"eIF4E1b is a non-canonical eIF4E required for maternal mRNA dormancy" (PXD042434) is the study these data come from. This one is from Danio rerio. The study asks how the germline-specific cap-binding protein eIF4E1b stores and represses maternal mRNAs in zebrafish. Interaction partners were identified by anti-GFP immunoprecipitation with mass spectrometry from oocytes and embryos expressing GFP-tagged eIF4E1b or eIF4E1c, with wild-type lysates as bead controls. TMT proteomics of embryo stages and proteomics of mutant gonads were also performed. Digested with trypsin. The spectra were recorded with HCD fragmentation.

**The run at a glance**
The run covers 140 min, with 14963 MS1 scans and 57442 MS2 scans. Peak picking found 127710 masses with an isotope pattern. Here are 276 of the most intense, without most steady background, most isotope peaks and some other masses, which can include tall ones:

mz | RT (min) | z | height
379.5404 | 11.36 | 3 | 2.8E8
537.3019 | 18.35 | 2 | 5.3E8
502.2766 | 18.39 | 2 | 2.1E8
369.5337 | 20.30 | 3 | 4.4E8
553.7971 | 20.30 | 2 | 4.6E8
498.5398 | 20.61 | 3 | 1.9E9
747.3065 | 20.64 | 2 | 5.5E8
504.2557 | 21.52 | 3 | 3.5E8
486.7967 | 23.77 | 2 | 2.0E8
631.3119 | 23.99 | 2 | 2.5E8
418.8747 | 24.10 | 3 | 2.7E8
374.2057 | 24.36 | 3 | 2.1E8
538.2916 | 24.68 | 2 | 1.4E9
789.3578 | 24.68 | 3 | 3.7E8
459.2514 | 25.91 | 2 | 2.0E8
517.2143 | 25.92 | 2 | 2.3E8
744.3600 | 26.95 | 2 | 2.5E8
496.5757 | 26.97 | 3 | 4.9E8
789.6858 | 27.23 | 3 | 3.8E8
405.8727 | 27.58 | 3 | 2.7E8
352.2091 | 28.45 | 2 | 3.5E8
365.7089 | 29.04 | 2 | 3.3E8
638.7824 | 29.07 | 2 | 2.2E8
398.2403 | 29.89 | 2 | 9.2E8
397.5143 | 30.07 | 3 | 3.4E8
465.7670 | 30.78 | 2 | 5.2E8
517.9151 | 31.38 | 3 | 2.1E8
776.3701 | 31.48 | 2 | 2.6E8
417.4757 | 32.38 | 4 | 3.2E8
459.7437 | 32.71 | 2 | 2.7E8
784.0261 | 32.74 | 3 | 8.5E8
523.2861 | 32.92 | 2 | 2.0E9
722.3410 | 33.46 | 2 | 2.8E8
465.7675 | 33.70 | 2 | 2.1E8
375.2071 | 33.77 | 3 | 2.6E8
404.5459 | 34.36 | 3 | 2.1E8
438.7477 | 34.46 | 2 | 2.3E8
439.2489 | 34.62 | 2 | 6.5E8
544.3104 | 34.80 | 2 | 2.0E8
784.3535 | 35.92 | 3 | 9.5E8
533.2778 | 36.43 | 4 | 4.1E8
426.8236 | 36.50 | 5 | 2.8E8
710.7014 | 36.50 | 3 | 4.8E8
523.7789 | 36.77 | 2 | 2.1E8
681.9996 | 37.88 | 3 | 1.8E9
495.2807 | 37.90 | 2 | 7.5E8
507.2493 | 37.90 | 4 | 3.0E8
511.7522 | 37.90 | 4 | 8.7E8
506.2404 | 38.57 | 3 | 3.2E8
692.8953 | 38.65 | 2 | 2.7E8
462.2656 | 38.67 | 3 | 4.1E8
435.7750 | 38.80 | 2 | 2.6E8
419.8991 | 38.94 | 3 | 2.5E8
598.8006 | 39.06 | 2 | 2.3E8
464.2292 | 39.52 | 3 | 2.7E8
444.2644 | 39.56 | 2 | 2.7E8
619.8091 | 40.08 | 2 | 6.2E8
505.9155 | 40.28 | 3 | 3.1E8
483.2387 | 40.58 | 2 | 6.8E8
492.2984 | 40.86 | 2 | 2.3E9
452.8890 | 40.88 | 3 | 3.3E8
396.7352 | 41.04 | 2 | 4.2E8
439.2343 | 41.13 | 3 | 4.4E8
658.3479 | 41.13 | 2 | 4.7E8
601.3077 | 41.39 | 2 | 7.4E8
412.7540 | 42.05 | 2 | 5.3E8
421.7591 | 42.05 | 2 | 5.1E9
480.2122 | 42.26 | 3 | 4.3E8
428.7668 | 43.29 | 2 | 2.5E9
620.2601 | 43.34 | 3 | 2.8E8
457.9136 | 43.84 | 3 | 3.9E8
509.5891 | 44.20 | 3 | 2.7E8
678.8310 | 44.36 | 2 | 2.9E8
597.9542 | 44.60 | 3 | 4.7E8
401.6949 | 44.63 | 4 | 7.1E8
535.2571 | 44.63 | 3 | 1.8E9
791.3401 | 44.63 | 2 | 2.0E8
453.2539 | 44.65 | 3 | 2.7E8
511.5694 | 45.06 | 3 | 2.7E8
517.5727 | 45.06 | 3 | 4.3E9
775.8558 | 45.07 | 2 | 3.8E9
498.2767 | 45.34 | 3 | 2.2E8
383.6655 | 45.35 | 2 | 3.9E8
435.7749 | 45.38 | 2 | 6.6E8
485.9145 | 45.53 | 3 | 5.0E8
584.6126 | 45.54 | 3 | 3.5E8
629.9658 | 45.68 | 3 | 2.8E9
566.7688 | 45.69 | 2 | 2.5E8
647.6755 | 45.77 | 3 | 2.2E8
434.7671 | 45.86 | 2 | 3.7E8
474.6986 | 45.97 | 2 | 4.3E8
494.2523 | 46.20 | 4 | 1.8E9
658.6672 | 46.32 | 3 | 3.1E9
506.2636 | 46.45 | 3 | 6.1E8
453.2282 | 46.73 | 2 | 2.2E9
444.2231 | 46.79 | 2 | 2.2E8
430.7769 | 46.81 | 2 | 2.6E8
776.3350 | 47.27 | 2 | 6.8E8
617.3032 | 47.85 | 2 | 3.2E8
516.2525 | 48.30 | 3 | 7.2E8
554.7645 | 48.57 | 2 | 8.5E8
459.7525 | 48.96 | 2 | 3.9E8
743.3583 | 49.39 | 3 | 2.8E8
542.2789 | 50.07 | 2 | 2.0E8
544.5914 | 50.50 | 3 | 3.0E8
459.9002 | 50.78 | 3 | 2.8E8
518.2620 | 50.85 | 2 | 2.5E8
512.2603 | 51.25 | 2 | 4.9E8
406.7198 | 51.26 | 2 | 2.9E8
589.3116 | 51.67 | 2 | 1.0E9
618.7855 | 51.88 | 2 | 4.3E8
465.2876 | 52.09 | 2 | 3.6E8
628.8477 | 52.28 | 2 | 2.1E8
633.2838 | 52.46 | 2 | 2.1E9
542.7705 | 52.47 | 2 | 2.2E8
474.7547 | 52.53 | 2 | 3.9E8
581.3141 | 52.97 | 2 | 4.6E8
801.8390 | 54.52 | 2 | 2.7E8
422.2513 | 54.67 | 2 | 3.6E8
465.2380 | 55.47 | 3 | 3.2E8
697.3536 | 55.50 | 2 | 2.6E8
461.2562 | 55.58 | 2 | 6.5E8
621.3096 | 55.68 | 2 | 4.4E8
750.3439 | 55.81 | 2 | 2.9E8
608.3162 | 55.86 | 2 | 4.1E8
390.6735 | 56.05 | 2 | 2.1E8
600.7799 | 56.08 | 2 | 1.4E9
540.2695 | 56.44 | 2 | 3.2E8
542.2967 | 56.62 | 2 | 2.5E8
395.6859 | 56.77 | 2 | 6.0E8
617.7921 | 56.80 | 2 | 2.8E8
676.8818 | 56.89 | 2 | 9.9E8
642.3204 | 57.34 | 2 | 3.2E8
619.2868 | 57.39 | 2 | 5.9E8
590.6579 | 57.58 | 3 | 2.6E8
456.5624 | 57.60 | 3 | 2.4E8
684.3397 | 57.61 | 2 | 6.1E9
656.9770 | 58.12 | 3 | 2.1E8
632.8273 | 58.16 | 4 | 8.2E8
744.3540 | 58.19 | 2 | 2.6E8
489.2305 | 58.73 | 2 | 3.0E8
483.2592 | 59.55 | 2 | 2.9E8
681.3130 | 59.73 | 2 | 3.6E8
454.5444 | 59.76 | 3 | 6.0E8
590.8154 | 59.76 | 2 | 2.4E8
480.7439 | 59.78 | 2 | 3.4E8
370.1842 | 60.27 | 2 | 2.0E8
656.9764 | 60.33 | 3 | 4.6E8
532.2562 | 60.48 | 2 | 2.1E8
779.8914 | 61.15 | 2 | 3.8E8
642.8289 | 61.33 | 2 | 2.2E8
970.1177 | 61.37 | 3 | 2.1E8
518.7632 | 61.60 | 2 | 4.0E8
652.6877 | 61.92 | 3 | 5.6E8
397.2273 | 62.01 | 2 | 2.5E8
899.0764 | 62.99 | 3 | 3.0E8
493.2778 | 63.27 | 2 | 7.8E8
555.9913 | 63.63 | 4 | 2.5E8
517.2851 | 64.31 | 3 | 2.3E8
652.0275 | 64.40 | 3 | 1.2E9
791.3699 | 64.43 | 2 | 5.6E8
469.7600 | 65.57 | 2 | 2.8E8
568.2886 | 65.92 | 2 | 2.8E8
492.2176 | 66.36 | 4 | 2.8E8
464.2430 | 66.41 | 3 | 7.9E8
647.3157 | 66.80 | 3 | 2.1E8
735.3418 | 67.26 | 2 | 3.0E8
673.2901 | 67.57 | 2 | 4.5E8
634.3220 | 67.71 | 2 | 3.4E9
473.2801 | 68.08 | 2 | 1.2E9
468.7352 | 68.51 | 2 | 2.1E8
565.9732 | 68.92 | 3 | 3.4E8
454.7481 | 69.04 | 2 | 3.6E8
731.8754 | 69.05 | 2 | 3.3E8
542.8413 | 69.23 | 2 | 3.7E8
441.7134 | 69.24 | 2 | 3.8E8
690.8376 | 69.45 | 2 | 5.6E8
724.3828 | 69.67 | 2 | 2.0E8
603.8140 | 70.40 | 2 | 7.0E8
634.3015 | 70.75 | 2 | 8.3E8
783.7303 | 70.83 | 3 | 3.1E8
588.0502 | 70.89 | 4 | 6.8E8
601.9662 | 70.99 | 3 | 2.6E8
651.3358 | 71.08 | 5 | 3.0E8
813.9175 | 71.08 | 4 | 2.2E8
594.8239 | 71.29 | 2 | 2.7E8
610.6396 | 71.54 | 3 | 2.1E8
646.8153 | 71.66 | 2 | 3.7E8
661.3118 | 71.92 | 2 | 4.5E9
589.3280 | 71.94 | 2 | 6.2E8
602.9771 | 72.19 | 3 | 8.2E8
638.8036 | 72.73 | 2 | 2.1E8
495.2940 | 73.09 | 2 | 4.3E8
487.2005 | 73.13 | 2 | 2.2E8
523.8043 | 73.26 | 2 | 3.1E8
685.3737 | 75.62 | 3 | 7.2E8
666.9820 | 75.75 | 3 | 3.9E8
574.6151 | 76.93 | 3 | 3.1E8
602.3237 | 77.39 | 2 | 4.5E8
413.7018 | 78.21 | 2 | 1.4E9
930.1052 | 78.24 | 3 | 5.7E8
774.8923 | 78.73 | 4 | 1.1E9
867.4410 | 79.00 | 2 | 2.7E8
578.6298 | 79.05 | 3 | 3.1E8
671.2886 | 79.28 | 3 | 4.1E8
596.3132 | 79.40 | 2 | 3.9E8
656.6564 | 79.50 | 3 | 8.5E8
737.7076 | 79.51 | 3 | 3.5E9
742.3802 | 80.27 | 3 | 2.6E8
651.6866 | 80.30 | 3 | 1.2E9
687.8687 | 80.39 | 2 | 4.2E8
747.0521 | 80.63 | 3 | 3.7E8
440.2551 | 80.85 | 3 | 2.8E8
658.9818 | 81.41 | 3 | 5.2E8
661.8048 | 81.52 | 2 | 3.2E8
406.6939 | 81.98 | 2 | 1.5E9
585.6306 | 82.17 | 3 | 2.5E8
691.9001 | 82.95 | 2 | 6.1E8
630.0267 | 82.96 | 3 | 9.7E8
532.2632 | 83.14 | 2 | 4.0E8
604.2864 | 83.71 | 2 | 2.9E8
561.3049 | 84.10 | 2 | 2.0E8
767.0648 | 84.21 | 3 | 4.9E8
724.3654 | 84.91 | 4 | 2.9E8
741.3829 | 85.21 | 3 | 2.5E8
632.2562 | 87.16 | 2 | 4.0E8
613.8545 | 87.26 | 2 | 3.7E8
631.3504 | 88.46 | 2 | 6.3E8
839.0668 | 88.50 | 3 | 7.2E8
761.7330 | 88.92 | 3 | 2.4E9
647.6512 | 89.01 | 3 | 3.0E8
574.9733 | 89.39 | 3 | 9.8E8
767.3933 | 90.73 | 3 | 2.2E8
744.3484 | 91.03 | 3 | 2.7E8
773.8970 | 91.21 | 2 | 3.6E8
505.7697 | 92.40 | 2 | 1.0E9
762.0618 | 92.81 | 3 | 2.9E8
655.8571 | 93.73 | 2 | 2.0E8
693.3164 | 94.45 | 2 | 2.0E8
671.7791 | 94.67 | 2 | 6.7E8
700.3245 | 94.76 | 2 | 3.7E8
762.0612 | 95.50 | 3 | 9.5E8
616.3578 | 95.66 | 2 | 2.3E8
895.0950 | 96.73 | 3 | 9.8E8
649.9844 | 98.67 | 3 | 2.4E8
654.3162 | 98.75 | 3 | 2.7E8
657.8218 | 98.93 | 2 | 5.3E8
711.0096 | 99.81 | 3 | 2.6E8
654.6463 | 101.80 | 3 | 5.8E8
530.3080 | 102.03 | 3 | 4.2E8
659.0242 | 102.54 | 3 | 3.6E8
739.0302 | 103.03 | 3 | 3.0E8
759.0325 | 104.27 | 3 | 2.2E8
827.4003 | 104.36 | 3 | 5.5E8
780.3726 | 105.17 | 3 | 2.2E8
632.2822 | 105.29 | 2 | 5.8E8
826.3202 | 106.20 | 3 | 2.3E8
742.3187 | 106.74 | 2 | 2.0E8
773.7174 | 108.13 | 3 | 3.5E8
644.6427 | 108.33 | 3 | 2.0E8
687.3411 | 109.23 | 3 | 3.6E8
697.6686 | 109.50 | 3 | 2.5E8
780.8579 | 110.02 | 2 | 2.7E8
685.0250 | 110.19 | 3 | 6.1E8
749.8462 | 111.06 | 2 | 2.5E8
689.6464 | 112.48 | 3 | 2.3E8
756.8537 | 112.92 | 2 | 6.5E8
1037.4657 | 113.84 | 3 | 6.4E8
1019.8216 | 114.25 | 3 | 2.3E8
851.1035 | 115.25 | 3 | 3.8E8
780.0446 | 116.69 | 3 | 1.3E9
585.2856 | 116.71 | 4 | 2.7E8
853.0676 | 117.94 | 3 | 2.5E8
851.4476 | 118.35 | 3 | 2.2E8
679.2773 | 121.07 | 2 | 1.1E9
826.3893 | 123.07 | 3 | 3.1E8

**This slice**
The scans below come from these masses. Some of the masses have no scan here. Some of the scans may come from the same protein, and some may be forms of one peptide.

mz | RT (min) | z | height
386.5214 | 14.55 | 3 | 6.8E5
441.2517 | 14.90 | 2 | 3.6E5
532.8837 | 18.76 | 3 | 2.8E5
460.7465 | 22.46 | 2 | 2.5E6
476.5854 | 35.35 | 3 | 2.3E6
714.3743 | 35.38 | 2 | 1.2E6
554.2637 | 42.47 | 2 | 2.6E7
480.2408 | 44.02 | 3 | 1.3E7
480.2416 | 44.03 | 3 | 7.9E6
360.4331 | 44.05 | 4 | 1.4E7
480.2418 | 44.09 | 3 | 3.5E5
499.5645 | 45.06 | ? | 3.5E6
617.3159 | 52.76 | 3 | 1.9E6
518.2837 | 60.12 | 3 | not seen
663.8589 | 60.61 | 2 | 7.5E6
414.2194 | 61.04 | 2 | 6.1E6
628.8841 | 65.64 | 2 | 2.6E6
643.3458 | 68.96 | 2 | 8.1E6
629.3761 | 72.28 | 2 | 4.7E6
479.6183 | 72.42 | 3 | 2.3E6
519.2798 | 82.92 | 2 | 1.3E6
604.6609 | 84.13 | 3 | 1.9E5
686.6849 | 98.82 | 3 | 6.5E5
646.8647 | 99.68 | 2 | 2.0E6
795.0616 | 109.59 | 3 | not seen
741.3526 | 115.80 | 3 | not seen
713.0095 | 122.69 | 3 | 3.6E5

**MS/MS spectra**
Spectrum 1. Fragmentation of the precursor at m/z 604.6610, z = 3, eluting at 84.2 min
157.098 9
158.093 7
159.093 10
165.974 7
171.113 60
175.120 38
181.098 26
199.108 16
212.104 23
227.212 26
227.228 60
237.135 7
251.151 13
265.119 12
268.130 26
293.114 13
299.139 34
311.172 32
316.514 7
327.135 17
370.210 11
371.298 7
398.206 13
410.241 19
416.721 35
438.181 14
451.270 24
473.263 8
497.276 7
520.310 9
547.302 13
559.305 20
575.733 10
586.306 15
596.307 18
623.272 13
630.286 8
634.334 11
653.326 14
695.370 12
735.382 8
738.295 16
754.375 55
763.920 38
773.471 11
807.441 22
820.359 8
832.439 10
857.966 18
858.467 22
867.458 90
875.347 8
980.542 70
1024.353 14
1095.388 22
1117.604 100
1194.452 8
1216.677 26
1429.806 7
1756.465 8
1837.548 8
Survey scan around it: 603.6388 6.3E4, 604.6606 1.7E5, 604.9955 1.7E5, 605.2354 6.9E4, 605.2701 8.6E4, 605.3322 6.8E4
Fragment annotation: y1 +R 175.120 | y3 +LY 451.270 | y5 +SD 653.326 | y6 +T 754.375 | y7 +I 867.458 | y8 +I 980.542 | y9 +H 1117.604 | y9 2+ 559.305 | y10 +V 1216.677 | y12 +NV 1429.806 | y13 2+ +P 763.920 | y14 2+ +S 807.441 | y15 2+ +T 857.966 | b2 +PT 199.108 | b6 596.307 | b7 +V 695.370 | b8 +H 832.439 | b8 2+ 416.721 | b9 2+ +I 473.263 | y1-NH3 158.093 | b2-H2O 181.098 | b3-H2O 268.130 | a2 171.113 | internal PN 212.104 | internal VH 237.135 | internal HI 251.151 | internal PNV 311.172 | internal SPNV 398.206 | internal PNVV 410.241 | internal PNVVH 547.302 | y15 2+ isotope 858.467
Likeliest peptide: PTSPNVVHIITSDLYR
Chance of being right: 99%
Alternatives: none

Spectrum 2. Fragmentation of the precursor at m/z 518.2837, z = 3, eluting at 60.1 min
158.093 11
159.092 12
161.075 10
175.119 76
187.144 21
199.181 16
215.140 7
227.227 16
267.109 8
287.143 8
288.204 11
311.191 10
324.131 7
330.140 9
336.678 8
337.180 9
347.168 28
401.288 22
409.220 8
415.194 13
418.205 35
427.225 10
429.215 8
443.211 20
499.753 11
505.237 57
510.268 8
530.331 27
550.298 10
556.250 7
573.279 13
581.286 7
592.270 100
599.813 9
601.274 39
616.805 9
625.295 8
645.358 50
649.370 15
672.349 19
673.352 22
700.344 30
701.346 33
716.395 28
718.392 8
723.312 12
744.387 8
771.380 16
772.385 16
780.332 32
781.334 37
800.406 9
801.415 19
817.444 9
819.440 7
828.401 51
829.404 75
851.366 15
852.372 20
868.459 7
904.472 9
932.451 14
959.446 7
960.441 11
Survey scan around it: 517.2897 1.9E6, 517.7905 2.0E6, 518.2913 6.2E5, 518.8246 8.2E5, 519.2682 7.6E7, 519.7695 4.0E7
Fragment annotation: y1 +R 175.119 | y2 +L 288.204 | y3 +L 401.288 | y4 +E 530.331 | y5 +D 645.358 | y6 +A 716.395 | y7 +T 817.444 | y8 +S 904.472 | b5 550.298 | b6 +V 649.370 | y1-NH3 158.093 | b7-H2O 718.392 | b8-H2O 819.440 | a2 199.181 | internal EHG 324.131
Likeliest peptide: LIEHGVSTADELLR
Chance of being right: 99%
Alternatives: none

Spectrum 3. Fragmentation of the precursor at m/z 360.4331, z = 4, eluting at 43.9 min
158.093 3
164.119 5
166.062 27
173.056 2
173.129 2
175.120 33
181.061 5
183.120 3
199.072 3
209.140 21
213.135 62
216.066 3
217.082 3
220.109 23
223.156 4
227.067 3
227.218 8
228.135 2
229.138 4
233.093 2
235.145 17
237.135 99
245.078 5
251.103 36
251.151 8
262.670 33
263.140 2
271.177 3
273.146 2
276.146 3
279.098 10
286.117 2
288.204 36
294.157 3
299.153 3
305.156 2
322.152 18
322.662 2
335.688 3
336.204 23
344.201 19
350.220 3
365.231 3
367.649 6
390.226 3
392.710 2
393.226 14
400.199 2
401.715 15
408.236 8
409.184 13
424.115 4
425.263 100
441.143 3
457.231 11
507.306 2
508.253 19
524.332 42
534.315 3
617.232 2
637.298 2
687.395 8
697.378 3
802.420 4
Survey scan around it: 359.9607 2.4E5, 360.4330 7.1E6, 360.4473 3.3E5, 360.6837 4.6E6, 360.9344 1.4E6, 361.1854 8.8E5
Fragment annotation: y1 +R 175.120 | y2 +L 288.204 | y3 +H 425.263 | y3 2+ 213.135 | y4 +V 524.332 | y4 2+ 262.670 | y5 +Y 687.395 | y5 2+ 344.201 | y6 +D 802.420 | y6 2+ 401.715 | b2 +VH 237.135 | b3 +V 336.204 | b4 +G 393.226 | b5 +D 508.253 | b6 +E 637.298 | y1-NH3 158.093 | y2-NH3 271.177 | y3-NH3 408.236 | y4-NH3 507.306 | y5-NH3 2+ 335.688 | y6-H2O 2+ 392.710 | y7-H2O 2+ 457.231 | a2 209.140 | a4 365.231 | internal GD 173.056 | internal DE-CO 217.082 | internal HL-CO 223.156 | internal DE-H2O 227.067 | internal YV-CO 235.145 | internal DE 245.078 | internal DY-CO 251.103 | internal HL 251.151 | internal YV 263.140 | internal DY 279.098 | internal HVG 294.157 | internal VHL 350.220 | internal YVH 400.199 | internal HVGD 409.184
Likeliest peptide: VHVGDEDYVHLR
Chance of being right: 99%
Alternatives: none

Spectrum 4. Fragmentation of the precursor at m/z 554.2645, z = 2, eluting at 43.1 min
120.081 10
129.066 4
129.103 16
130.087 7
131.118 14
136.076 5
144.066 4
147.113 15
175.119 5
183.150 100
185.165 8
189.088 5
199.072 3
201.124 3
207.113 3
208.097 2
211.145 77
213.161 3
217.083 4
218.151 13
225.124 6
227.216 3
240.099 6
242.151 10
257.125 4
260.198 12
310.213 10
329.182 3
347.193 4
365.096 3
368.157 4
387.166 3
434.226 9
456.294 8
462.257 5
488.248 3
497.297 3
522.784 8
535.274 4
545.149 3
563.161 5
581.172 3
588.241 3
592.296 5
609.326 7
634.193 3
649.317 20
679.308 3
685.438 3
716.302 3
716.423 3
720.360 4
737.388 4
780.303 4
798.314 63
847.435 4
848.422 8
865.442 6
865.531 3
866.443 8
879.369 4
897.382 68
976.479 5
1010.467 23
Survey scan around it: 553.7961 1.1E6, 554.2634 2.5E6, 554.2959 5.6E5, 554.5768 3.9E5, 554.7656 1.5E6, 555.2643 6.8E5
Fragment annotation: y1 +K 147.113 | y2 +A 218.151 | y3 +E 347.193 | y4 +S 434.226 | y5 +T 535.274 | y6 +G 592.296 | y7 +G 649.317 | y8 +C[+45.9877] 798.314 | y9 +V 897.382 | y10 +L 1010.467 | b2 +PL 211.145 | b3 +V 310.213 | y1-H2O 129.103 | y1-NH3 130.087 | y2-NH3 201.124 | y3-H2O 329.182 | y8-H2O 780.303 | y9-H2O 879.369 | a2 183.150 | internal LV-CO 185.165 | internal TS 189.088 | internal SE-H2O 199.072 | internal LV 213.161 | internal SE 217.083 | internal C[+45.9877]GGT 365.096
Likeliest peptide: PLVC[+45.9877]GGTSEAK
Chance of being right: 90%
Alternatives: none

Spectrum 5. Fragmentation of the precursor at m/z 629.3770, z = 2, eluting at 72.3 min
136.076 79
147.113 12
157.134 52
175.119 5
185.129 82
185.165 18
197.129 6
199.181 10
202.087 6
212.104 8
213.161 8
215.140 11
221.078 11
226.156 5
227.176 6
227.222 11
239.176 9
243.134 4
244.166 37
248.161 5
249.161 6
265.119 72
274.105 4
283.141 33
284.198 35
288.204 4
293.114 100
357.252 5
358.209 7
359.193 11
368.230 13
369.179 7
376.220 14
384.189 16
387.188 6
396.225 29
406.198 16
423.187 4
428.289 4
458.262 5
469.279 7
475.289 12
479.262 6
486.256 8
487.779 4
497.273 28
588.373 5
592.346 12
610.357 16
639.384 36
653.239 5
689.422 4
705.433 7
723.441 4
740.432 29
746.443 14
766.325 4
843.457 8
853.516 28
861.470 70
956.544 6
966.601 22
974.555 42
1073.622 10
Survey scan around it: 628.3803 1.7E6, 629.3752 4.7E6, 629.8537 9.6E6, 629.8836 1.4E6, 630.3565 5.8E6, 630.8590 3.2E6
Fragment annotation: y1 +K 147.113 | y2 +T 248.161 | y3 +Q 376.220 | y4 +V 475.289 | y5 +L 588.373 | y6 +T 689.422 | y7 +G 746.443 | y8 +N[+0.9840] 861.470 | y9 +L 974.555 | y9 2+ 487.779 | y10 +V 1073.622 | b2 +AL 185.129 | b3 +V 284.198 | y3-H2O 358.209 | y3-NH3 359.193 | y4-NH3 458.262 | y8-H2O 843.457 | y9-H2O 956.544 | y9-NH3 2+ 479.262 | a2 157.134 | internal N[+0.9840]GT 274.105 | internal LN[+0.9840]GT 387.188
Likeliest peptide: ALVLN[+0.9840]GTLVQTK
Chance of being right: 99%
Alternatives: none

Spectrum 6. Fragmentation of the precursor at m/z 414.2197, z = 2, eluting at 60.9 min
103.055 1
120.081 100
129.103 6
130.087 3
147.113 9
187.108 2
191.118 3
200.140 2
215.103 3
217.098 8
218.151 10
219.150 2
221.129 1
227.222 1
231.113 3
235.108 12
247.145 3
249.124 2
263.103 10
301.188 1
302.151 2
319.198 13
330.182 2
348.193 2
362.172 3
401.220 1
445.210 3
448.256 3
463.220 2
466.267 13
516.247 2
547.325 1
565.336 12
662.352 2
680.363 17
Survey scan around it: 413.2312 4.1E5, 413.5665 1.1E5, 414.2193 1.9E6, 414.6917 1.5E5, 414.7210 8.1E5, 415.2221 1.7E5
Fragment annotation: y1 +K 147.113 | y2 +A 218.151 | y3 +T 319.198 | y4 +F 466.267 | y5 +V 565.336 | y6 +D 680.363 | b2 +FD 263.103 | b3 +V 362.172 | y1-H2O 129.103 | y1-NH3 130.087 | y2-H2O 200.140 | y3-H2O 301.188 | y4-H2O 448.256 | y5-H2O 547.325 | y6-H2O 662.352 | a2 235.108 | internal DV-CO 187.108 | internal DV 215.103 | internal VF-CO 219.150 | internal FT-CO 221.129 | internal FT-H2O 231.113 | internal VF 247.145 | internal FT 249.124 | internal VFT-H2O 330.182 | internal VFT 348.193 | internal DVFT 463.220 | Imm-F 120.081
Likeliest peptide: FDVFTAK
Chance of being right: 99%
Alternatives: none

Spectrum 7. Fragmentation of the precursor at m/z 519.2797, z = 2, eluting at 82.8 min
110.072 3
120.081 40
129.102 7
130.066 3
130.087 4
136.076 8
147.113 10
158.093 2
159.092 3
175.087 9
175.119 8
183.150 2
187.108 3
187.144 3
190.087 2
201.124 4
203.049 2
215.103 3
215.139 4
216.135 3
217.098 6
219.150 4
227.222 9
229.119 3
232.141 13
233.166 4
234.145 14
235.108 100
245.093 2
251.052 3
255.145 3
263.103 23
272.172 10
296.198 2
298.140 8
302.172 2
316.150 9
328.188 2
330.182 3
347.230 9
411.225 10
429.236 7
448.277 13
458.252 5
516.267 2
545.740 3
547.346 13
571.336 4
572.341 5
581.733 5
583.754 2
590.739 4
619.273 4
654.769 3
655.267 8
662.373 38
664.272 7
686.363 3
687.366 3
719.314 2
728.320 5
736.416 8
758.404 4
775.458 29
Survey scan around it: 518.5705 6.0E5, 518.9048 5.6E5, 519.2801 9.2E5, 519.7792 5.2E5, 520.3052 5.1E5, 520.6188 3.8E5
Fragment annotation: y1 +K 147.113 | y2 +S 234.145 | y3 +L 347.230 | y4 +T 448.277 | y5 +V 547.346 | y6 +D 662.373 | y7 +I 775.458 | b2 +DF 263.103 | y1-H2O 129.102 | y1-NH3 130.087 | y2-H2O 216.135 | b2-H2O 245.093 | a2 235.108 | internal DV-CO 187.108 | internal TL-CO 187.144 | internal VT 201.124 | internal DV 215.103 | internal TL 215.139 | internal ID 229.119 | internal DVT-H2O 298.140 | internal TLS 302.172 | internal DVT 316.150 | internal IDV 328.188 | internal IDVT 429.236 | Imm-F 120.081
Likeliest peptide: DFIDVTLSK
Chance of being right: 99%
Alternatives: none

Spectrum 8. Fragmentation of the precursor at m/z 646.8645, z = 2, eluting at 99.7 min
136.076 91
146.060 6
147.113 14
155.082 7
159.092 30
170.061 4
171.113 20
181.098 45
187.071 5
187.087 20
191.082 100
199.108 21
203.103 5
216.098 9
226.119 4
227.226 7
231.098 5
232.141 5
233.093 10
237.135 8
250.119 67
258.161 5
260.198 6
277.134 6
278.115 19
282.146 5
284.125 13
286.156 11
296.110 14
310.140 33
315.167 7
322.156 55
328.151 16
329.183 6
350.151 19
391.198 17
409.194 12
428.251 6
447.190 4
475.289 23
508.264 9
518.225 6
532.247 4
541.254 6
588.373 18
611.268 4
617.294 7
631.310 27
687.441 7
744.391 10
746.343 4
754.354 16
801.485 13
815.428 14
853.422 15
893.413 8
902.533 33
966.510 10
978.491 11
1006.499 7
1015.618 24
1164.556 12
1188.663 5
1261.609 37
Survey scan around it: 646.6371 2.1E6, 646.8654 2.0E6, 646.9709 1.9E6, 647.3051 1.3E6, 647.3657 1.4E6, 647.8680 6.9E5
Fragment annotation: y1 +K 147.113 | y2 +L 260.198 | y4 +SQ 475.289 | y5 +I 588.373 | y6 +V 687.441 | y7 +N 801.485 | y8 +T 902.533 | y9 +L 1015.618 | b2 +NY 278.115 | b3 +L 391.198 | a2 250.119 | internal TNV 315.167 | internal LTN 329.183 | internal LTNV 428.251 | Imm-Y 136.076
Likeliest peptide: NYLTNVISQLK
Chance of being right: 99%
Alternatives: none

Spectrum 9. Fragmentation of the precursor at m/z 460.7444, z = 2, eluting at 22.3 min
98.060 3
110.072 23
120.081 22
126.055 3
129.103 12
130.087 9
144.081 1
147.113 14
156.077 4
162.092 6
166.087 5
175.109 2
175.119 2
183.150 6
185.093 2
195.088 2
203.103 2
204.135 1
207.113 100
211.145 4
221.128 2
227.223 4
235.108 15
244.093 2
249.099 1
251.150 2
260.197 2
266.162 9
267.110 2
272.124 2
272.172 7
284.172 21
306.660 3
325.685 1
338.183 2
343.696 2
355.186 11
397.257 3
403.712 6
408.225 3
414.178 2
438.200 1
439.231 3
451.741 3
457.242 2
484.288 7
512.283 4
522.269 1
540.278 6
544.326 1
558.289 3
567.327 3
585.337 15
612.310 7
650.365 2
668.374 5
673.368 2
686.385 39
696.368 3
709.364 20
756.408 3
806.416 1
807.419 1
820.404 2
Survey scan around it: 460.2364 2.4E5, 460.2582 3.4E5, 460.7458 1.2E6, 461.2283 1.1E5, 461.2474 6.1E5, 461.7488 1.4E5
Fragment annotation: y1 +K 147.113 | y2 +H 284.172 | y3 +I 397.257 | y4 +S 484.288 | y5 +T 585.337 | y6 +T 686.385 | y6 2+ 343.696 | b2 +SF 235.108 | y1-H2O 129.103 | y1-NH3 130.087 | y2-H2O 266.162 | y5-H2O 567.327 | y6-H2O 668.374 | y7-H2O 2+ 408.225 | a2 207.113 | precursor-H2O 2+ 451.741 | internal TT-CO 175.109 | internal TT-H2O 185.093 | internal TT 203.103 | internal IH 251.150 | internal SIH 338.183 | internal TSIH 439.231 | Imm-H 110.072 | Imm-F 120.081
Likeliest peptide: SFTTSIHK
Chance of being right: 95%
Alternatives: none

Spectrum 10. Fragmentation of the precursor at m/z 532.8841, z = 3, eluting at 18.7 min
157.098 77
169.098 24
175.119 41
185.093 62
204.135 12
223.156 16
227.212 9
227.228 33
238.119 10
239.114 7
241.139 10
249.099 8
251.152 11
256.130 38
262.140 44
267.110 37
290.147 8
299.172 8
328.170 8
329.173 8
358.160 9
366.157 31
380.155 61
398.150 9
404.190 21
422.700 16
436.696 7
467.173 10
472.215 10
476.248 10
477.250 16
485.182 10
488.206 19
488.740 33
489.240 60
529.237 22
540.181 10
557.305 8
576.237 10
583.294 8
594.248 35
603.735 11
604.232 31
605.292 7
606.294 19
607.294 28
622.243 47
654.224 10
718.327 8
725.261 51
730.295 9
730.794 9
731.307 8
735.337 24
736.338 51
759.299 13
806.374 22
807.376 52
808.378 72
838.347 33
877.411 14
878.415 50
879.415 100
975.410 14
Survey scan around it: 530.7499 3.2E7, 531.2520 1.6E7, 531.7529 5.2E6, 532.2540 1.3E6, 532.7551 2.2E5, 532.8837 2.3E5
Fragment annotation: y2 +DK 262.140 | y4 +C[+45.9877]E 540.181 | y5 +N 654.224 | y6 +A 725.261 | y7 +I 838.347 | y8 +H 975.410 | y8 2+ 488.206 | y12 2+ 730.295 | b2 +HE 267.110 | b3 +M 398.150 | b4 +S 485.182 | b5 +H 622.243 | b6 +H 759.299 | b6 2+ 380.155 | b7 2+ +I 436.696 | b8 2+ +A 472.215 | b9 2+ +N 529.237 | b10 2+ +C[+45.9877] 603.735 | b2-H2O 249.099 | b4-H2O 467.173 | b5-H2O 604.232 | a2 239.114 | a5 594.248 | a6 731.307 | internal IAN 299.172 | y12 2+ isotope 730.794
Likeliest peptide: HEMSHHIANC[+45.9877]EDK
Chance of being right: 90%
Alternatives: none

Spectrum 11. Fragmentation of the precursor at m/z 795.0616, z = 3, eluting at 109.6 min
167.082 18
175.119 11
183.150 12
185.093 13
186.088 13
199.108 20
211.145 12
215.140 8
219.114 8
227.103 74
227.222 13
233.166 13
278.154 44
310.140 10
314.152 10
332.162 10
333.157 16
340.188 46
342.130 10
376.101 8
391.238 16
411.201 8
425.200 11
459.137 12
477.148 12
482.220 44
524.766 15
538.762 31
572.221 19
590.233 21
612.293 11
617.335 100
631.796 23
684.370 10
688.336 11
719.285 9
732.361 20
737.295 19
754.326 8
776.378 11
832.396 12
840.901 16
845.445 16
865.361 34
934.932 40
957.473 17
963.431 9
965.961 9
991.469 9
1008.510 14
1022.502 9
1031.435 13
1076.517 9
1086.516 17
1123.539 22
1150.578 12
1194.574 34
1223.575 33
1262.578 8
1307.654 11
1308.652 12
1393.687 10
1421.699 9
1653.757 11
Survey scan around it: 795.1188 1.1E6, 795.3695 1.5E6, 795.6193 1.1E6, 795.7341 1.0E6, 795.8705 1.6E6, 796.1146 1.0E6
Fragment annotation: y2 +MK 278.154 | y3 +I 391.238 | y5 +PE 617.335 | y6 +D 732.361 | y7 +I 845.445 | y8 +Y 1008.510 | y9 +D 1123.539 | y10 +A 1194.574 | y11 +I 1307.654 | y12 +N 1421.699 | y16 2+ 965.961 | y17 2+ +I 1022.502 | b2 +IP 211.145 | b3 +E 340.188 | b9 1076.517 | b9 2+ 538.762 | b12 2+ +IAD 688.336 | a2 183.150 | internal DPE 342.130 | y11 isotope 1308.652
Likeliest peptide: IPEIWEGHNIADYIDPEIMK
Chance of being right: 99%
Alternatives: none

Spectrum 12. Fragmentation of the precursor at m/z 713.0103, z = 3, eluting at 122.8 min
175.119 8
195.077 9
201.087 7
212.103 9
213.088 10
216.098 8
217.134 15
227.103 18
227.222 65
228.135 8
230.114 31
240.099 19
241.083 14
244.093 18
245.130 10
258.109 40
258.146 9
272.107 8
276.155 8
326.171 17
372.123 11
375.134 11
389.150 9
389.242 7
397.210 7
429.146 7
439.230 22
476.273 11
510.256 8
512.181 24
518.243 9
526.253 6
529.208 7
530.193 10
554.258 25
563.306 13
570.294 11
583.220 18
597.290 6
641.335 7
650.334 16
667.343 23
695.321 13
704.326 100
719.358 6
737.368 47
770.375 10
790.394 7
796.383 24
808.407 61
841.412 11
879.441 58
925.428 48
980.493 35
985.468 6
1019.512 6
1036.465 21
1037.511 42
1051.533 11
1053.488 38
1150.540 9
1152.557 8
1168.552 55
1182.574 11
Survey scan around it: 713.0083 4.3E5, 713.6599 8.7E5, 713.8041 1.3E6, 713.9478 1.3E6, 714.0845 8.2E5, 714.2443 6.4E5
Fragment annotation: y1 +R 175.119 | y3 +TY 439.230 | y4 +D 554.258 | y5 +L 667.343 | y6 +E 796.383 | y7 +E 925.428 | y8 +Q 1053.488 | y9 +V 1152.557 | b10 985.468 | y8-NH3 1036.465 | y8-H2O 2+ 518.243
Likeliest peptide: GSPFPEVAEAVQEELDTYR
Chance of being right: 90%
Alternatives: none

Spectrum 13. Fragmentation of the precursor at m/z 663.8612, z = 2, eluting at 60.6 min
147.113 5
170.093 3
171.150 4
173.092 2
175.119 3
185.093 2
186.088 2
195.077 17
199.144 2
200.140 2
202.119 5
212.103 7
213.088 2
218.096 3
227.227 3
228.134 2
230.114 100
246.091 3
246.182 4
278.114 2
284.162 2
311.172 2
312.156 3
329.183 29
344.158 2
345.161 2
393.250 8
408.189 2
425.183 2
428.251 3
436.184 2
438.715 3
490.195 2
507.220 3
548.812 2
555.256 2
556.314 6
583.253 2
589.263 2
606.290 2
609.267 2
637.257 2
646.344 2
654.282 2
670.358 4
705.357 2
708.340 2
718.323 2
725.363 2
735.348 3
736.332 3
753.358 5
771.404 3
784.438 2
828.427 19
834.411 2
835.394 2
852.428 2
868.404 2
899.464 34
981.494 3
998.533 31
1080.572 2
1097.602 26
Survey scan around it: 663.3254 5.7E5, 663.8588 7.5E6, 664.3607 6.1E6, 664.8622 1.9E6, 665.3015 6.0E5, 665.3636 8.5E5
Fragment annotation: y1 +K 147.113 | y2 +V 246.182 | y3 +F 393.250 | y5 +NY 670.358 | y7 +GT 828.427 | y8 +A 899.464 | y9 +V 998.533 | y10 +V 1097.602 | b2 +TQ 230.114 | b3 +V 329.183 | b4 +V 428.251 | b6 +AG 556.314 | b8 +TN 771.404 | y10-NH3 1080.572 | b2-H2O 212.103 | b2-NH3 213.088 | b3-H2O 311.172 | b3-NH3 312.156 | a2 202.119 | internal VV-CO 171.150 | internal VV 199.144 | internal QV-CO 200.140 | internal QV 228.134 | internal NY 278.114 | internal AGTN 344.158 | internal NYF 425.183 | internal GTNY 436.184
Likeliest peptide: TQVVAGTNYFVK
Chance of being right: 90%
Alternatives: none

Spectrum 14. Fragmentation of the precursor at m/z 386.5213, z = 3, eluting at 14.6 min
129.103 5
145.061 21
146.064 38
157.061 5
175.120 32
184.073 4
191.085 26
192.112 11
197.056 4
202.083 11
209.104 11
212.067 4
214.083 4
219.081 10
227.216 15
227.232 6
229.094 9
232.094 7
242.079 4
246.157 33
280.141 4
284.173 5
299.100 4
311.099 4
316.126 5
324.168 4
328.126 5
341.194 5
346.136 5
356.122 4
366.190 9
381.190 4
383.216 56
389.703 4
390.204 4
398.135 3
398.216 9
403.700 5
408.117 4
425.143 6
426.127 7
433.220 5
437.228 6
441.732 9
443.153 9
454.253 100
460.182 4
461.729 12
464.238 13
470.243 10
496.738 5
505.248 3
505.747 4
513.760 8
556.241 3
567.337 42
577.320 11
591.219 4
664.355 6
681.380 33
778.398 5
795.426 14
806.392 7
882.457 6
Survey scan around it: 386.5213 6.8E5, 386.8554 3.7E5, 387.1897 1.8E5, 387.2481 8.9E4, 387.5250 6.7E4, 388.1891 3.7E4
Fragment annotation: y1 +R 175.120 | y2 +A 246.157 | y3 +H 383.216 | y3 2+ 192.112 | y4 +A 454.253 | y5 +L 567.337 | y5 2+ 284.173 | y6 +N 681.380 | y6 2+ 341.194 | y7 +N 795.426 | y7 2+ 398.216 | y8 +S 882.457 | y8 2+ 441.732 | y9 2+ +G 470.243 | y10 2+ +S 513.760 | b2 +MS 219.081 | b6 591.219 | y3-NH3 366.190 | y4-NH3 437.228 | y6-NH3 664.355 | y7-NH3 778.398 | y7-NH3 2+ 389.703 | y8-NH3 2+ 433.220 | y9-NH3 2+ 461.729 | y10-NH3 2+ 505.248 | a2 191.085 | internal SG 145.061 | internal SN-H2O 184.073 | internal SN 202.083 | internal AH 209.104 | internal SGS-H2O 214.083 | internal NN 229.094 | internal SGS 232.094 | internal AHA 280.141 | internal SNN 316.126 | internal SGSN 346.136 | y10-NH3 2+ isotope 505.747
Likeliest peptide: MSGSNNLAHAR
Chance of being right: 99%
Alternatives: none

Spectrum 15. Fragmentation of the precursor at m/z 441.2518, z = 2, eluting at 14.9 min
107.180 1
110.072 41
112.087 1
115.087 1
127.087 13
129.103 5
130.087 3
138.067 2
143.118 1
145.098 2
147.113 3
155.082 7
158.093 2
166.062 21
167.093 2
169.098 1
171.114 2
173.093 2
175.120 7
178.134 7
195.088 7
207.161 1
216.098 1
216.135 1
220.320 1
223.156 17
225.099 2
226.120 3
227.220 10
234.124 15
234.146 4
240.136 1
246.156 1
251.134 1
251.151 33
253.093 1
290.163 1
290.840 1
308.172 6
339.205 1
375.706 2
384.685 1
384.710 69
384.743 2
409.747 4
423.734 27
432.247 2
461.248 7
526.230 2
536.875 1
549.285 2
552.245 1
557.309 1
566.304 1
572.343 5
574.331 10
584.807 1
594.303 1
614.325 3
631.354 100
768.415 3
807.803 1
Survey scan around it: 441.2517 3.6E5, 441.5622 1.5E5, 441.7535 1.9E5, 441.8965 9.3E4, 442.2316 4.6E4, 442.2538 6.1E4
Fragment annotation: y1 +R 175.120 | y2 +A 246.156 | y4 +SQ 461.248 | y5 +L 574.331 | y6 +G 631.354 | y7 +H 768.415 | y7 2+ 384.710 | b2 +LH 251.151 | b3 +G 308.172 | y1-NH3 158.093 | y5-NH3 557.309 | y6-NH3 614.325 | y7-H2O 2+ 375.706 | b3-H2O 290.163 | a2 223.156 | precursor-H2O 2+ 432.247 | internal GL-CO 143.118 | internal HG-CO 167.093 | internal GL 171.114 | internal HG 195.088 | internal SQ 216.098 | Imm-H 110.072 | Imm-R-NH3 112.087
Likeliest peptide: LHGLSQAR
Chance of being right: 99%
Alternatives: none

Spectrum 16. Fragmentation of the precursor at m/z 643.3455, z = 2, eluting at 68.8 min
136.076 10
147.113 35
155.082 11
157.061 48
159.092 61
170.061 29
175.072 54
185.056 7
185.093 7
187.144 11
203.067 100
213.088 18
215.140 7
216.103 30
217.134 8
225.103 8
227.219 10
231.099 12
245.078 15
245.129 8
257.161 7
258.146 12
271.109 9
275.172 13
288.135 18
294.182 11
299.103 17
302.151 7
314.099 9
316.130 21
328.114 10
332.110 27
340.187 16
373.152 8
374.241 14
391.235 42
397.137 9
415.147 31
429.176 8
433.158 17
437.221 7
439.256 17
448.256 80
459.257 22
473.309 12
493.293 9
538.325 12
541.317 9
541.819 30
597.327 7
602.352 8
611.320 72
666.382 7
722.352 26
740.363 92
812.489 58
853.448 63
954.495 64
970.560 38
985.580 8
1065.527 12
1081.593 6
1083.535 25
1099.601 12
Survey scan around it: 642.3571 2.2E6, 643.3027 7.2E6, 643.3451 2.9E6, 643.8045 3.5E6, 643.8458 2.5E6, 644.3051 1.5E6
Fragment annotation: y1 +K 147.113 | y2 +Q 275.172 | y3 +V 374.241 | y4 +V 473.309 | y5 +E 602.352 | y7 +PL 812.489 | y9 +GT 970.560 | y10 +E 1099.601 | b2 +WE 316.130 | b3 +G 373.152 | y2-H2O 257.161 | y2-NH3 258.146 | y10-H2O 1081.593 | a2 288.135 | internal PLE 340.187 | internal PLEV 439.256 | internal PLEVV 538.325 | internal PLEVVQ 666.382 | Imm-W 159.092
Likeliest peptide: WEGTPLEVVQK
Chance of being right: 99%
Alternatives: none
Probable second peptide in the scan: SDETIEYGPFK (2+, m/z 643.30): b2 203.067 | y2 294.182 | b3 332.110 | y3 391.235 | b4 433.158 | y4 448.256 | y5 611.320 | y6 740.363 | y7 853.448 | y8 954.495 | y9 1083.535

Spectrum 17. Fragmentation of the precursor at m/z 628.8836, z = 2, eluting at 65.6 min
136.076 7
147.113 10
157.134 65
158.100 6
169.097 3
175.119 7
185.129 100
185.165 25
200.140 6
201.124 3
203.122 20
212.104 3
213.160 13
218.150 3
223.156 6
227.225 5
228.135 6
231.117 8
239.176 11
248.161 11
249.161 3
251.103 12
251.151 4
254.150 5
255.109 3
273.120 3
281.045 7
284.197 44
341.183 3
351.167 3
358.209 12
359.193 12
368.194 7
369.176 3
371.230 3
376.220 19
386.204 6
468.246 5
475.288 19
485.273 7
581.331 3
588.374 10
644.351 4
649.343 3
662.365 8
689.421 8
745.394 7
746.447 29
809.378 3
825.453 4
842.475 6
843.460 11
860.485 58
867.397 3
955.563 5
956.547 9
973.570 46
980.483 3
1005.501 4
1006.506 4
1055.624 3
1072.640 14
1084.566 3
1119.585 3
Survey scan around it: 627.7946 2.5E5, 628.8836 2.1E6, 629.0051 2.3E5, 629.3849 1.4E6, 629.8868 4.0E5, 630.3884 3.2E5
Relative to scan 5, the neutral mass is about 0.99 Da lighter. The peaks in common include that scan's b3, y1, y2, y3, y4, y5, y6 and y7. Shifted by that mass: scan 5's y8 to 860.485, y9 to 973.570, y10 to 1072.640.
Fragment annotation: y1 +K 147.113 | y2 +T 248.161 | y3 +Q 376.220 | y4 +V 475.288 | y5 +L 588.374 | y6 +T 689.421 | y7 +G 746.447 | y8 +N 860.485 | y9 +L 973.570 | y10 +V 1072.640 | b2 +AL 185.129 | b3 +V 284.197 | y3-H2O 358.209 | y3-NH3 359.193 | y8-H2O 842.475 | y8-NH3 843.460 | y9-H2O 955.563 | y9-NH3 956.547 | a2 157.134 | internal LV-CO 185.165 | internal LN-CO 200.140 | internal LV 213.160 | internal LN 228.135 | internal NGT-H2O 255.109 | internal NGT 273.120 | internal GTLV 371.230 | internal LNGT 386.204
Likeliest peptide: ALVLNGTLVQTK
Chance of being right: 99%
Alternatives: none

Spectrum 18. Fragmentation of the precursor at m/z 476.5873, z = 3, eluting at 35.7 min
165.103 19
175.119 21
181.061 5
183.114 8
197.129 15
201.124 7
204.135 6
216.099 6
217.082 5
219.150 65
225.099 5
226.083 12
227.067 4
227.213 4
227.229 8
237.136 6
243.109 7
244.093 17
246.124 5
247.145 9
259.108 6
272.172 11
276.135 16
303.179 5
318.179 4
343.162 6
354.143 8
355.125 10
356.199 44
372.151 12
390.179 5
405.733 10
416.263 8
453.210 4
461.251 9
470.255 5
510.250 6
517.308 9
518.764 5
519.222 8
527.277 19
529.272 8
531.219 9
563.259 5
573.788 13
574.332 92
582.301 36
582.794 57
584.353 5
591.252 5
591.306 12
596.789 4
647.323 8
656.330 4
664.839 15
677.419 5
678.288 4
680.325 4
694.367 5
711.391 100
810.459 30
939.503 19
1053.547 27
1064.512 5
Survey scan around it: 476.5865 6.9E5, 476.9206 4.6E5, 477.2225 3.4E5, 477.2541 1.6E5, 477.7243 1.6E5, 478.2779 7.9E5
Fragment annotation: y1 +R 175.119 | y2 +Q 303.179 | y3 +L 416.263 | y4 +T 517.308 | y5 +G 574.332 | y6 +H 711.391 | y6 2+ 356.199 | y7 +V 810.459 | y7 2+ 405.733 | y8 +E 939.503 | y8 2+ 470.255 | y9 +N 1053.547 | y9 2+ 527.277 | y10 2+ +Q 591.306 | y11 2+ +F 664.839 | b2 +VF 247.145 | y6-NH3 694.367 | y8-H2O 2+ 461.251 | y9-NH3 2+ 518.764 | y10-H2O 2+ 582.301 | y10-NH3 2+ 582.794 | y11-NH3 2+ 656.330 | a2 219.150 | internal NE-CO 216.099 | internal NE-H2O 226.083 | internal VH 237.136 | internal QN 243.109 | internal NE 244.093 | internal FQ 276.135 | internal NEV 343.162 | internal QNE-H2O 354.143 | internal QNE 372.151 | internal FQN 390.179 | internal FQNE 519.222
Likeliest peptide: VFQNEVHGTLQR
Chance of being right: 99%
Alternatives: none

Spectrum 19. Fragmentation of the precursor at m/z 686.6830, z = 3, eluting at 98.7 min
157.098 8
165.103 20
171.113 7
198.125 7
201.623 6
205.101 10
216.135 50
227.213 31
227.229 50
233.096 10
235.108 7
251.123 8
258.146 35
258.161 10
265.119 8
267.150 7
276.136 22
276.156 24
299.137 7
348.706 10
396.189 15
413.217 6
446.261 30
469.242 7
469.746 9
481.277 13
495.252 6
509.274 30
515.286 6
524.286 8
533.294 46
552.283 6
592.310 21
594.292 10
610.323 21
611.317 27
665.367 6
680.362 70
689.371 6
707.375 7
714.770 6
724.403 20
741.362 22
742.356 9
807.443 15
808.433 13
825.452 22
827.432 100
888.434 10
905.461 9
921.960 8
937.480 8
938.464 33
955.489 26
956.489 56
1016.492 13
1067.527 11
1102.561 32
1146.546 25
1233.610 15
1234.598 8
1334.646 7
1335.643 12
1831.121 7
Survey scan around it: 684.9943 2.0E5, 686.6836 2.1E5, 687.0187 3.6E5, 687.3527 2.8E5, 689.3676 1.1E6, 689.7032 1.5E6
Fragment annotation: no assignments
Likeliest peptide: unassigned

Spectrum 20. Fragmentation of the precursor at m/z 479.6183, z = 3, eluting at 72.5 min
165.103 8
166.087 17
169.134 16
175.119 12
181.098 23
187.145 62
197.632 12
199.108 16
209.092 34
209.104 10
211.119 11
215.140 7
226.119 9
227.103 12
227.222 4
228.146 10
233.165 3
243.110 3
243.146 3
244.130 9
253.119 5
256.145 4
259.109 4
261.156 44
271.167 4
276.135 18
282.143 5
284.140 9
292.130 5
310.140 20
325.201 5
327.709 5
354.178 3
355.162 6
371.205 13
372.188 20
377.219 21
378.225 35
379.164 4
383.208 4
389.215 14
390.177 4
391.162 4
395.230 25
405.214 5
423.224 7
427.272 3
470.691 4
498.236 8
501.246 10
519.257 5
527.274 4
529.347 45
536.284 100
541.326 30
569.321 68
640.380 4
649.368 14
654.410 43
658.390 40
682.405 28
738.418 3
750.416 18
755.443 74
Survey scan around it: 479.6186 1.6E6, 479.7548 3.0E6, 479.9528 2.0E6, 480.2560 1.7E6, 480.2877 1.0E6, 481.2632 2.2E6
Fragment annotation: y1 +R 175.119 | y5 529.347 | y6 +E 658.390 | y7 +P 755.443 | y7 2+ 378.225 | b2 +AR 228.146 | b3 +P 325.201 | b5 +PF 569.321 | b6 +I 682.405 | y6-H2O 640.380 | y7-NH3 738.418 | b2-NH3 211.119 | a5 541.326 | a6 654.410 | internal PEGA 355.162
Likeliest peptide: ARPPFIPEGALLR
Chance of being right: 99%
Alternatives: none

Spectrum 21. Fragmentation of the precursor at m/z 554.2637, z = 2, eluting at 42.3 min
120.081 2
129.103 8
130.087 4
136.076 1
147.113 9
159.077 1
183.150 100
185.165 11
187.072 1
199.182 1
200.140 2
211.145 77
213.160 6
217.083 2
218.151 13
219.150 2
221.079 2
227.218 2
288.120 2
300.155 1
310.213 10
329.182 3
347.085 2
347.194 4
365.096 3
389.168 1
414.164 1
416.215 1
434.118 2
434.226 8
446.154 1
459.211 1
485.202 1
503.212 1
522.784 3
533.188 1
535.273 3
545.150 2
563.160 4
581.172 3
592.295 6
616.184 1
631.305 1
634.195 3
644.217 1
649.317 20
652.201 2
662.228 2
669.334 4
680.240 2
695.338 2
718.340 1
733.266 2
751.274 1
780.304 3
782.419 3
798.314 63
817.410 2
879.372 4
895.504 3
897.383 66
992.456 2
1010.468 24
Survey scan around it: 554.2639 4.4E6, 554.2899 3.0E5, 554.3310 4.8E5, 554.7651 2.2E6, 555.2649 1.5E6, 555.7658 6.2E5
The same precursor as scan 4. Shared peaks include scan 4's y3, y4, y5, y6, y7, y8, y9 and y10.
Fragment annotation: y1 +K 147.113 | y2 +A 218.151 | y3 +E 347.194 | y4 +S 434.226 | y5 +T 535.273 | y6 +G 592.295 | y7 +G 649.317 | y8 +C[+45.9877] 798.314 | y9 +V 897.383 | y10 +L 1010.468 | b2 +PL 211.145 | b3 +V 310.213 | b4 +C[+45.9877] 459.211 | y1-H2O 129.103 | y1-NH3 130.087 | y2-H2O 200.140 | y3-H2O 329.182 | y4-H2O 416.215 | y7-H2O 631.305 | y8-H2O 780.304 | y9-H2O 879.372 | y10-H2O 992.456 | a2 183.150 | internal GT 159.077 | internal LV-CO 185.165 | internal LV 213.160 | internal SE 217.083 | internal SEA 288.120 | internal C[+45.9877]GGT 365.096 | internal TSEA 389.168
Likeliest peptide: PLVC[+45.9877]GGTSEAK
Chance of being right: 90%
Alternatives: none

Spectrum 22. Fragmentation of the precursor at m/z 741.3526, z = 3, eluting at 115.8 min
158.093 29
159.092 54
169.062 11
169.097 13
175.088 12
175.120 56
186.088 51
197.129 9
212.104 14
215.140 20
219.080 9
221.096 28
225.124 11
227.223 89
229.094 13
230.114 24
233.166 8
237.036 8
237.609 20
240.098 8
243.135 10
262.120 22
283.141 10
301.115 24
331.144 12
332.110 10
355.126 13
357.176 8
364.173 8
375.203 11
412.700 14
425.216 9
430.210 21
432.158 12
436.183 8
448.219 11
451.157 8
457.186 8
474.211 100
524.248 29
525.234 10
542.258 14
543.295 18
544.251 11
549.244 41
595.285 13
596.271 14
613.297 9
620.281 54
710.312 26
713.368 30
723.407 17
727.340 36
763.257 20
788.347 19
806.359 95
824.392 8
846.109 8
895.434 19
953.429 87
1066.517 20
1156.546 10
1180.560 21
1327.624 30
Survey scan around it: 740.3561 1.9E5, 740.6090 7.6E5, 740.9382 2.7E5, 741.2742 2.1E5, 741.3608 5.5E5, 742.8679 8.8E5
Fragment annotation: no assignments
Likeliest peptide: no peptide assigned

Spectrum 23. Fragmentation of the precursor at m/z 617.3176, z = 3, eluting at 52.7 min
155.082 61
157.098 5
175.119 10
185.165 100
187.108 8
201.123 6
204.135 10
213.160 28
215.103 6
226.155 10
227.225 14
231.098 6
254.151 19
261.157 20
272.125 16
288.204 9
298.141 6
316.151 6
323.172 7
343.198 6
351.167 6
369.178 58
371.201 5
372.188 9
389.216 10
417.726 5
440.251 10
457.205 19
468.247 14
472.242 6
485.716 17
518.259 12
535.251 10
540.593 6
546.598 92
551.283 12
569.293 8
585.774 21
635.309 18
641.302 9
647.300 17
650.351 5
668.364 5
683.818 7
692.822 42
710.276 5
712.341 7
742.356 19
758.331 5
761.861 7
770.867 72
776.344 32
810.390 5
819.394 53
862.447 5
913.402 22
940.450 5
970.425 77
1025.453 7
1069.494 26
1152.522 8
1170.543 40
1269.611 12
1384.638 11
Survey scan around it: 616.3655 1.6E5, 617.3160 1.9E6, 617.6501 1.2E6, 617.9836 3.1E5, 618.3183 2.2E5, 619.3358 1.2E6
Fragment annotation: y2 +GK 204.135 | y3 +G 261.157 | y4 +Q 389.216 | y5 +E 518.259 | y6 +E 647.300 | y7 +E 776.344 | y8 +H 913.402 | y8 2+ 457.205 | y9 +G 970.425 | y9 2+ 485.716 | y10 +V 1069.494 | y10 2+ 535.251 | y11 +T 1170.543 | y11 2+ 585.774 | y12 +V 1269.611 | y12 2+ 635.309 | y13 +D 1384.638 | y13 2+ 692.822 | y14 2+ +V 742.356 | y15 2+ +G 770.867 | y16 2+ +P 819.394 | y16 3+ 546.598 | b2 +VL 213.160 | y2-NH3 187.108 | y4-NH3 372.188 | y7-H2O 758.331 | y11-H2O 1152.522 | y13-H2O 2+ 683.818 | y15-H2O 2+ 761.861 | y16-H2O 2+ 810.390 | a2 185.165 | internal PG 155.082 | internal GV 157.098 | internal VT 201.123 | internal VD 215.103 | internal PGV 254.151 | internal GVD 272.125 | internal DVT-H2O 298.141 | internal DVT 316.151 | internal PGVD 369.178 | internal PGVDV 468.247 | internal PGVDVT 569.293
Likeliest peptide: VLPGVDVTVGHEEEQGGK
Chance of being right: 99%
Alternatives: none

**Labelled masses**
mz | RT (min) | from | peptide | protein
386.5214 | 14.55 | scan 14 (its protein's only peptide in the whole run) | MSGSNNLAHAR | gng12a (rests on one peptide)
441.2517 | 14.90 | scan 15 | LHGLSQAR | crlf3
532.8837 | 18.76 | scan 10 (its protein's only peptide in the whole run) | HEMSHHIANC[+45.9877]EDK | gtsf1 (rests on one peptide)
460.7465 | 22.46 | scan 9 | SFTTSIHK | mad2l1
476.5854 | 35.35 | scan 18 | VFQNEVHGTLQR | eif2b5
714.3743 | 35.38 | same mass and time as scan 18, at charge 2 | VFQNEVHGTLQR | eif2b5
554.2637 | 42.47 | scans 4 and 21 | PLVC[+45.9877]GGTSEAK | a variant or close relative of cst14a.1
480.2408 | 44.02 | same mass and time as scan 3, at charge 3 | VHVGDEDYVHLR | cst14a.1
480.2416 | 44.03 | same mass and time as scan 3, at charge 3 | VHVGDEDYVHLR | cst14a.1
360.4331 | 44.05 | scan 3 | VHVGDEDYVHLR | cst14a.1
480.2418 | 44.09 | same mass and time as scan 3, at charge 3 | VHVGDEDYVHLR | cst14a.1
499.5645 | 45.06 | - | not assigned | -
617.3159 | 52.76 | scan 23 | VLPGVDVTVGHEEEQGGK | gatd3
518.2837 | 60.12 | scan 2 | LIEHGVSTADELLR | crlf3
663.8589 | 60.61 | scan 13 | TQVVAGTNYFVK | cst14a.1
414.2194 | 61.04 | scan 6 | FDVFTAK | cst14a.1
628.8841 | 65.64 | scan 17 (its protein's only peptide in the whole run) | ALVLNGTLVQTK | si:dkey-261m9.12 (rests on one peptide)
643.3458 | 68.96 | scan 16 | WEGTPLEVVQK | ndufb3
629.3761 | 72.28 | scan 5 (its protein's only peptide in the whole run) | ALVLN[+0.9840]GTLVQTK | si:dkey-261m9.12 (rests on one peptide)
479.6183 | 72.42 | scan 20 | ARPPFIPEGALLR | gtpbp4
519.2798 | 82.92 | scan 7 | DFIDVTLSK | gtpbp4
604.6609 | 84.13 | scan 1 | PTSPNVVHIITSDLYR | eif2b5
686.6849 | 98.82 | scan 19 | not assigned | -
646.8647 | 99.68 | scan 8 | NYLTNVISQLK | mad2l1
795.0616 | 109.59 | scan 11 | IPEIWEGHNIADYIDPEIMK | gtpbp4
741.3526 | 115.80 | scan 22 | not assigned | -
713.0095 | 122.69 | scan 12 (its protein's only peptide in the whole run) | GSPFPEVAEAVQEELDTYR | scfd1 (rests on one peptide)

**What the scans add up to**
- Scans 1 and 18: 2 peptides of Translation initiation factor eIF2B subunit epsilon (eif2b5, A8WG65). These scans cover residues 96-111 and 535-546 of its 703 residues.
- Scans 2 and 15: 2 peptides of Cytokine receptor-like factor 3 (crlf3, Q568M3). These scans cover residues 30-37 and 94-107 of its 444 residues.
- Scans 3, 4, 6, 13 and 21: 4 peptides of Cystatin-B (cst14a.1, E7EYW5) or of its close relatives.
- Scans 7, 11 and 20: 3 peptides of Nucleolar GTP-binding protein 1 (gtpbp4, Q7ZVR0). These scans cover residues 17-25, 372-384 and 429-448 of its 631 residues.
- Scans 8 and 9: 2 peptides of Mitotic spindle assembly checkpoint protein MAD2A (mad2l1, Q567E0). These scans cover residues 60-70 and 182-189 of its 202 residues.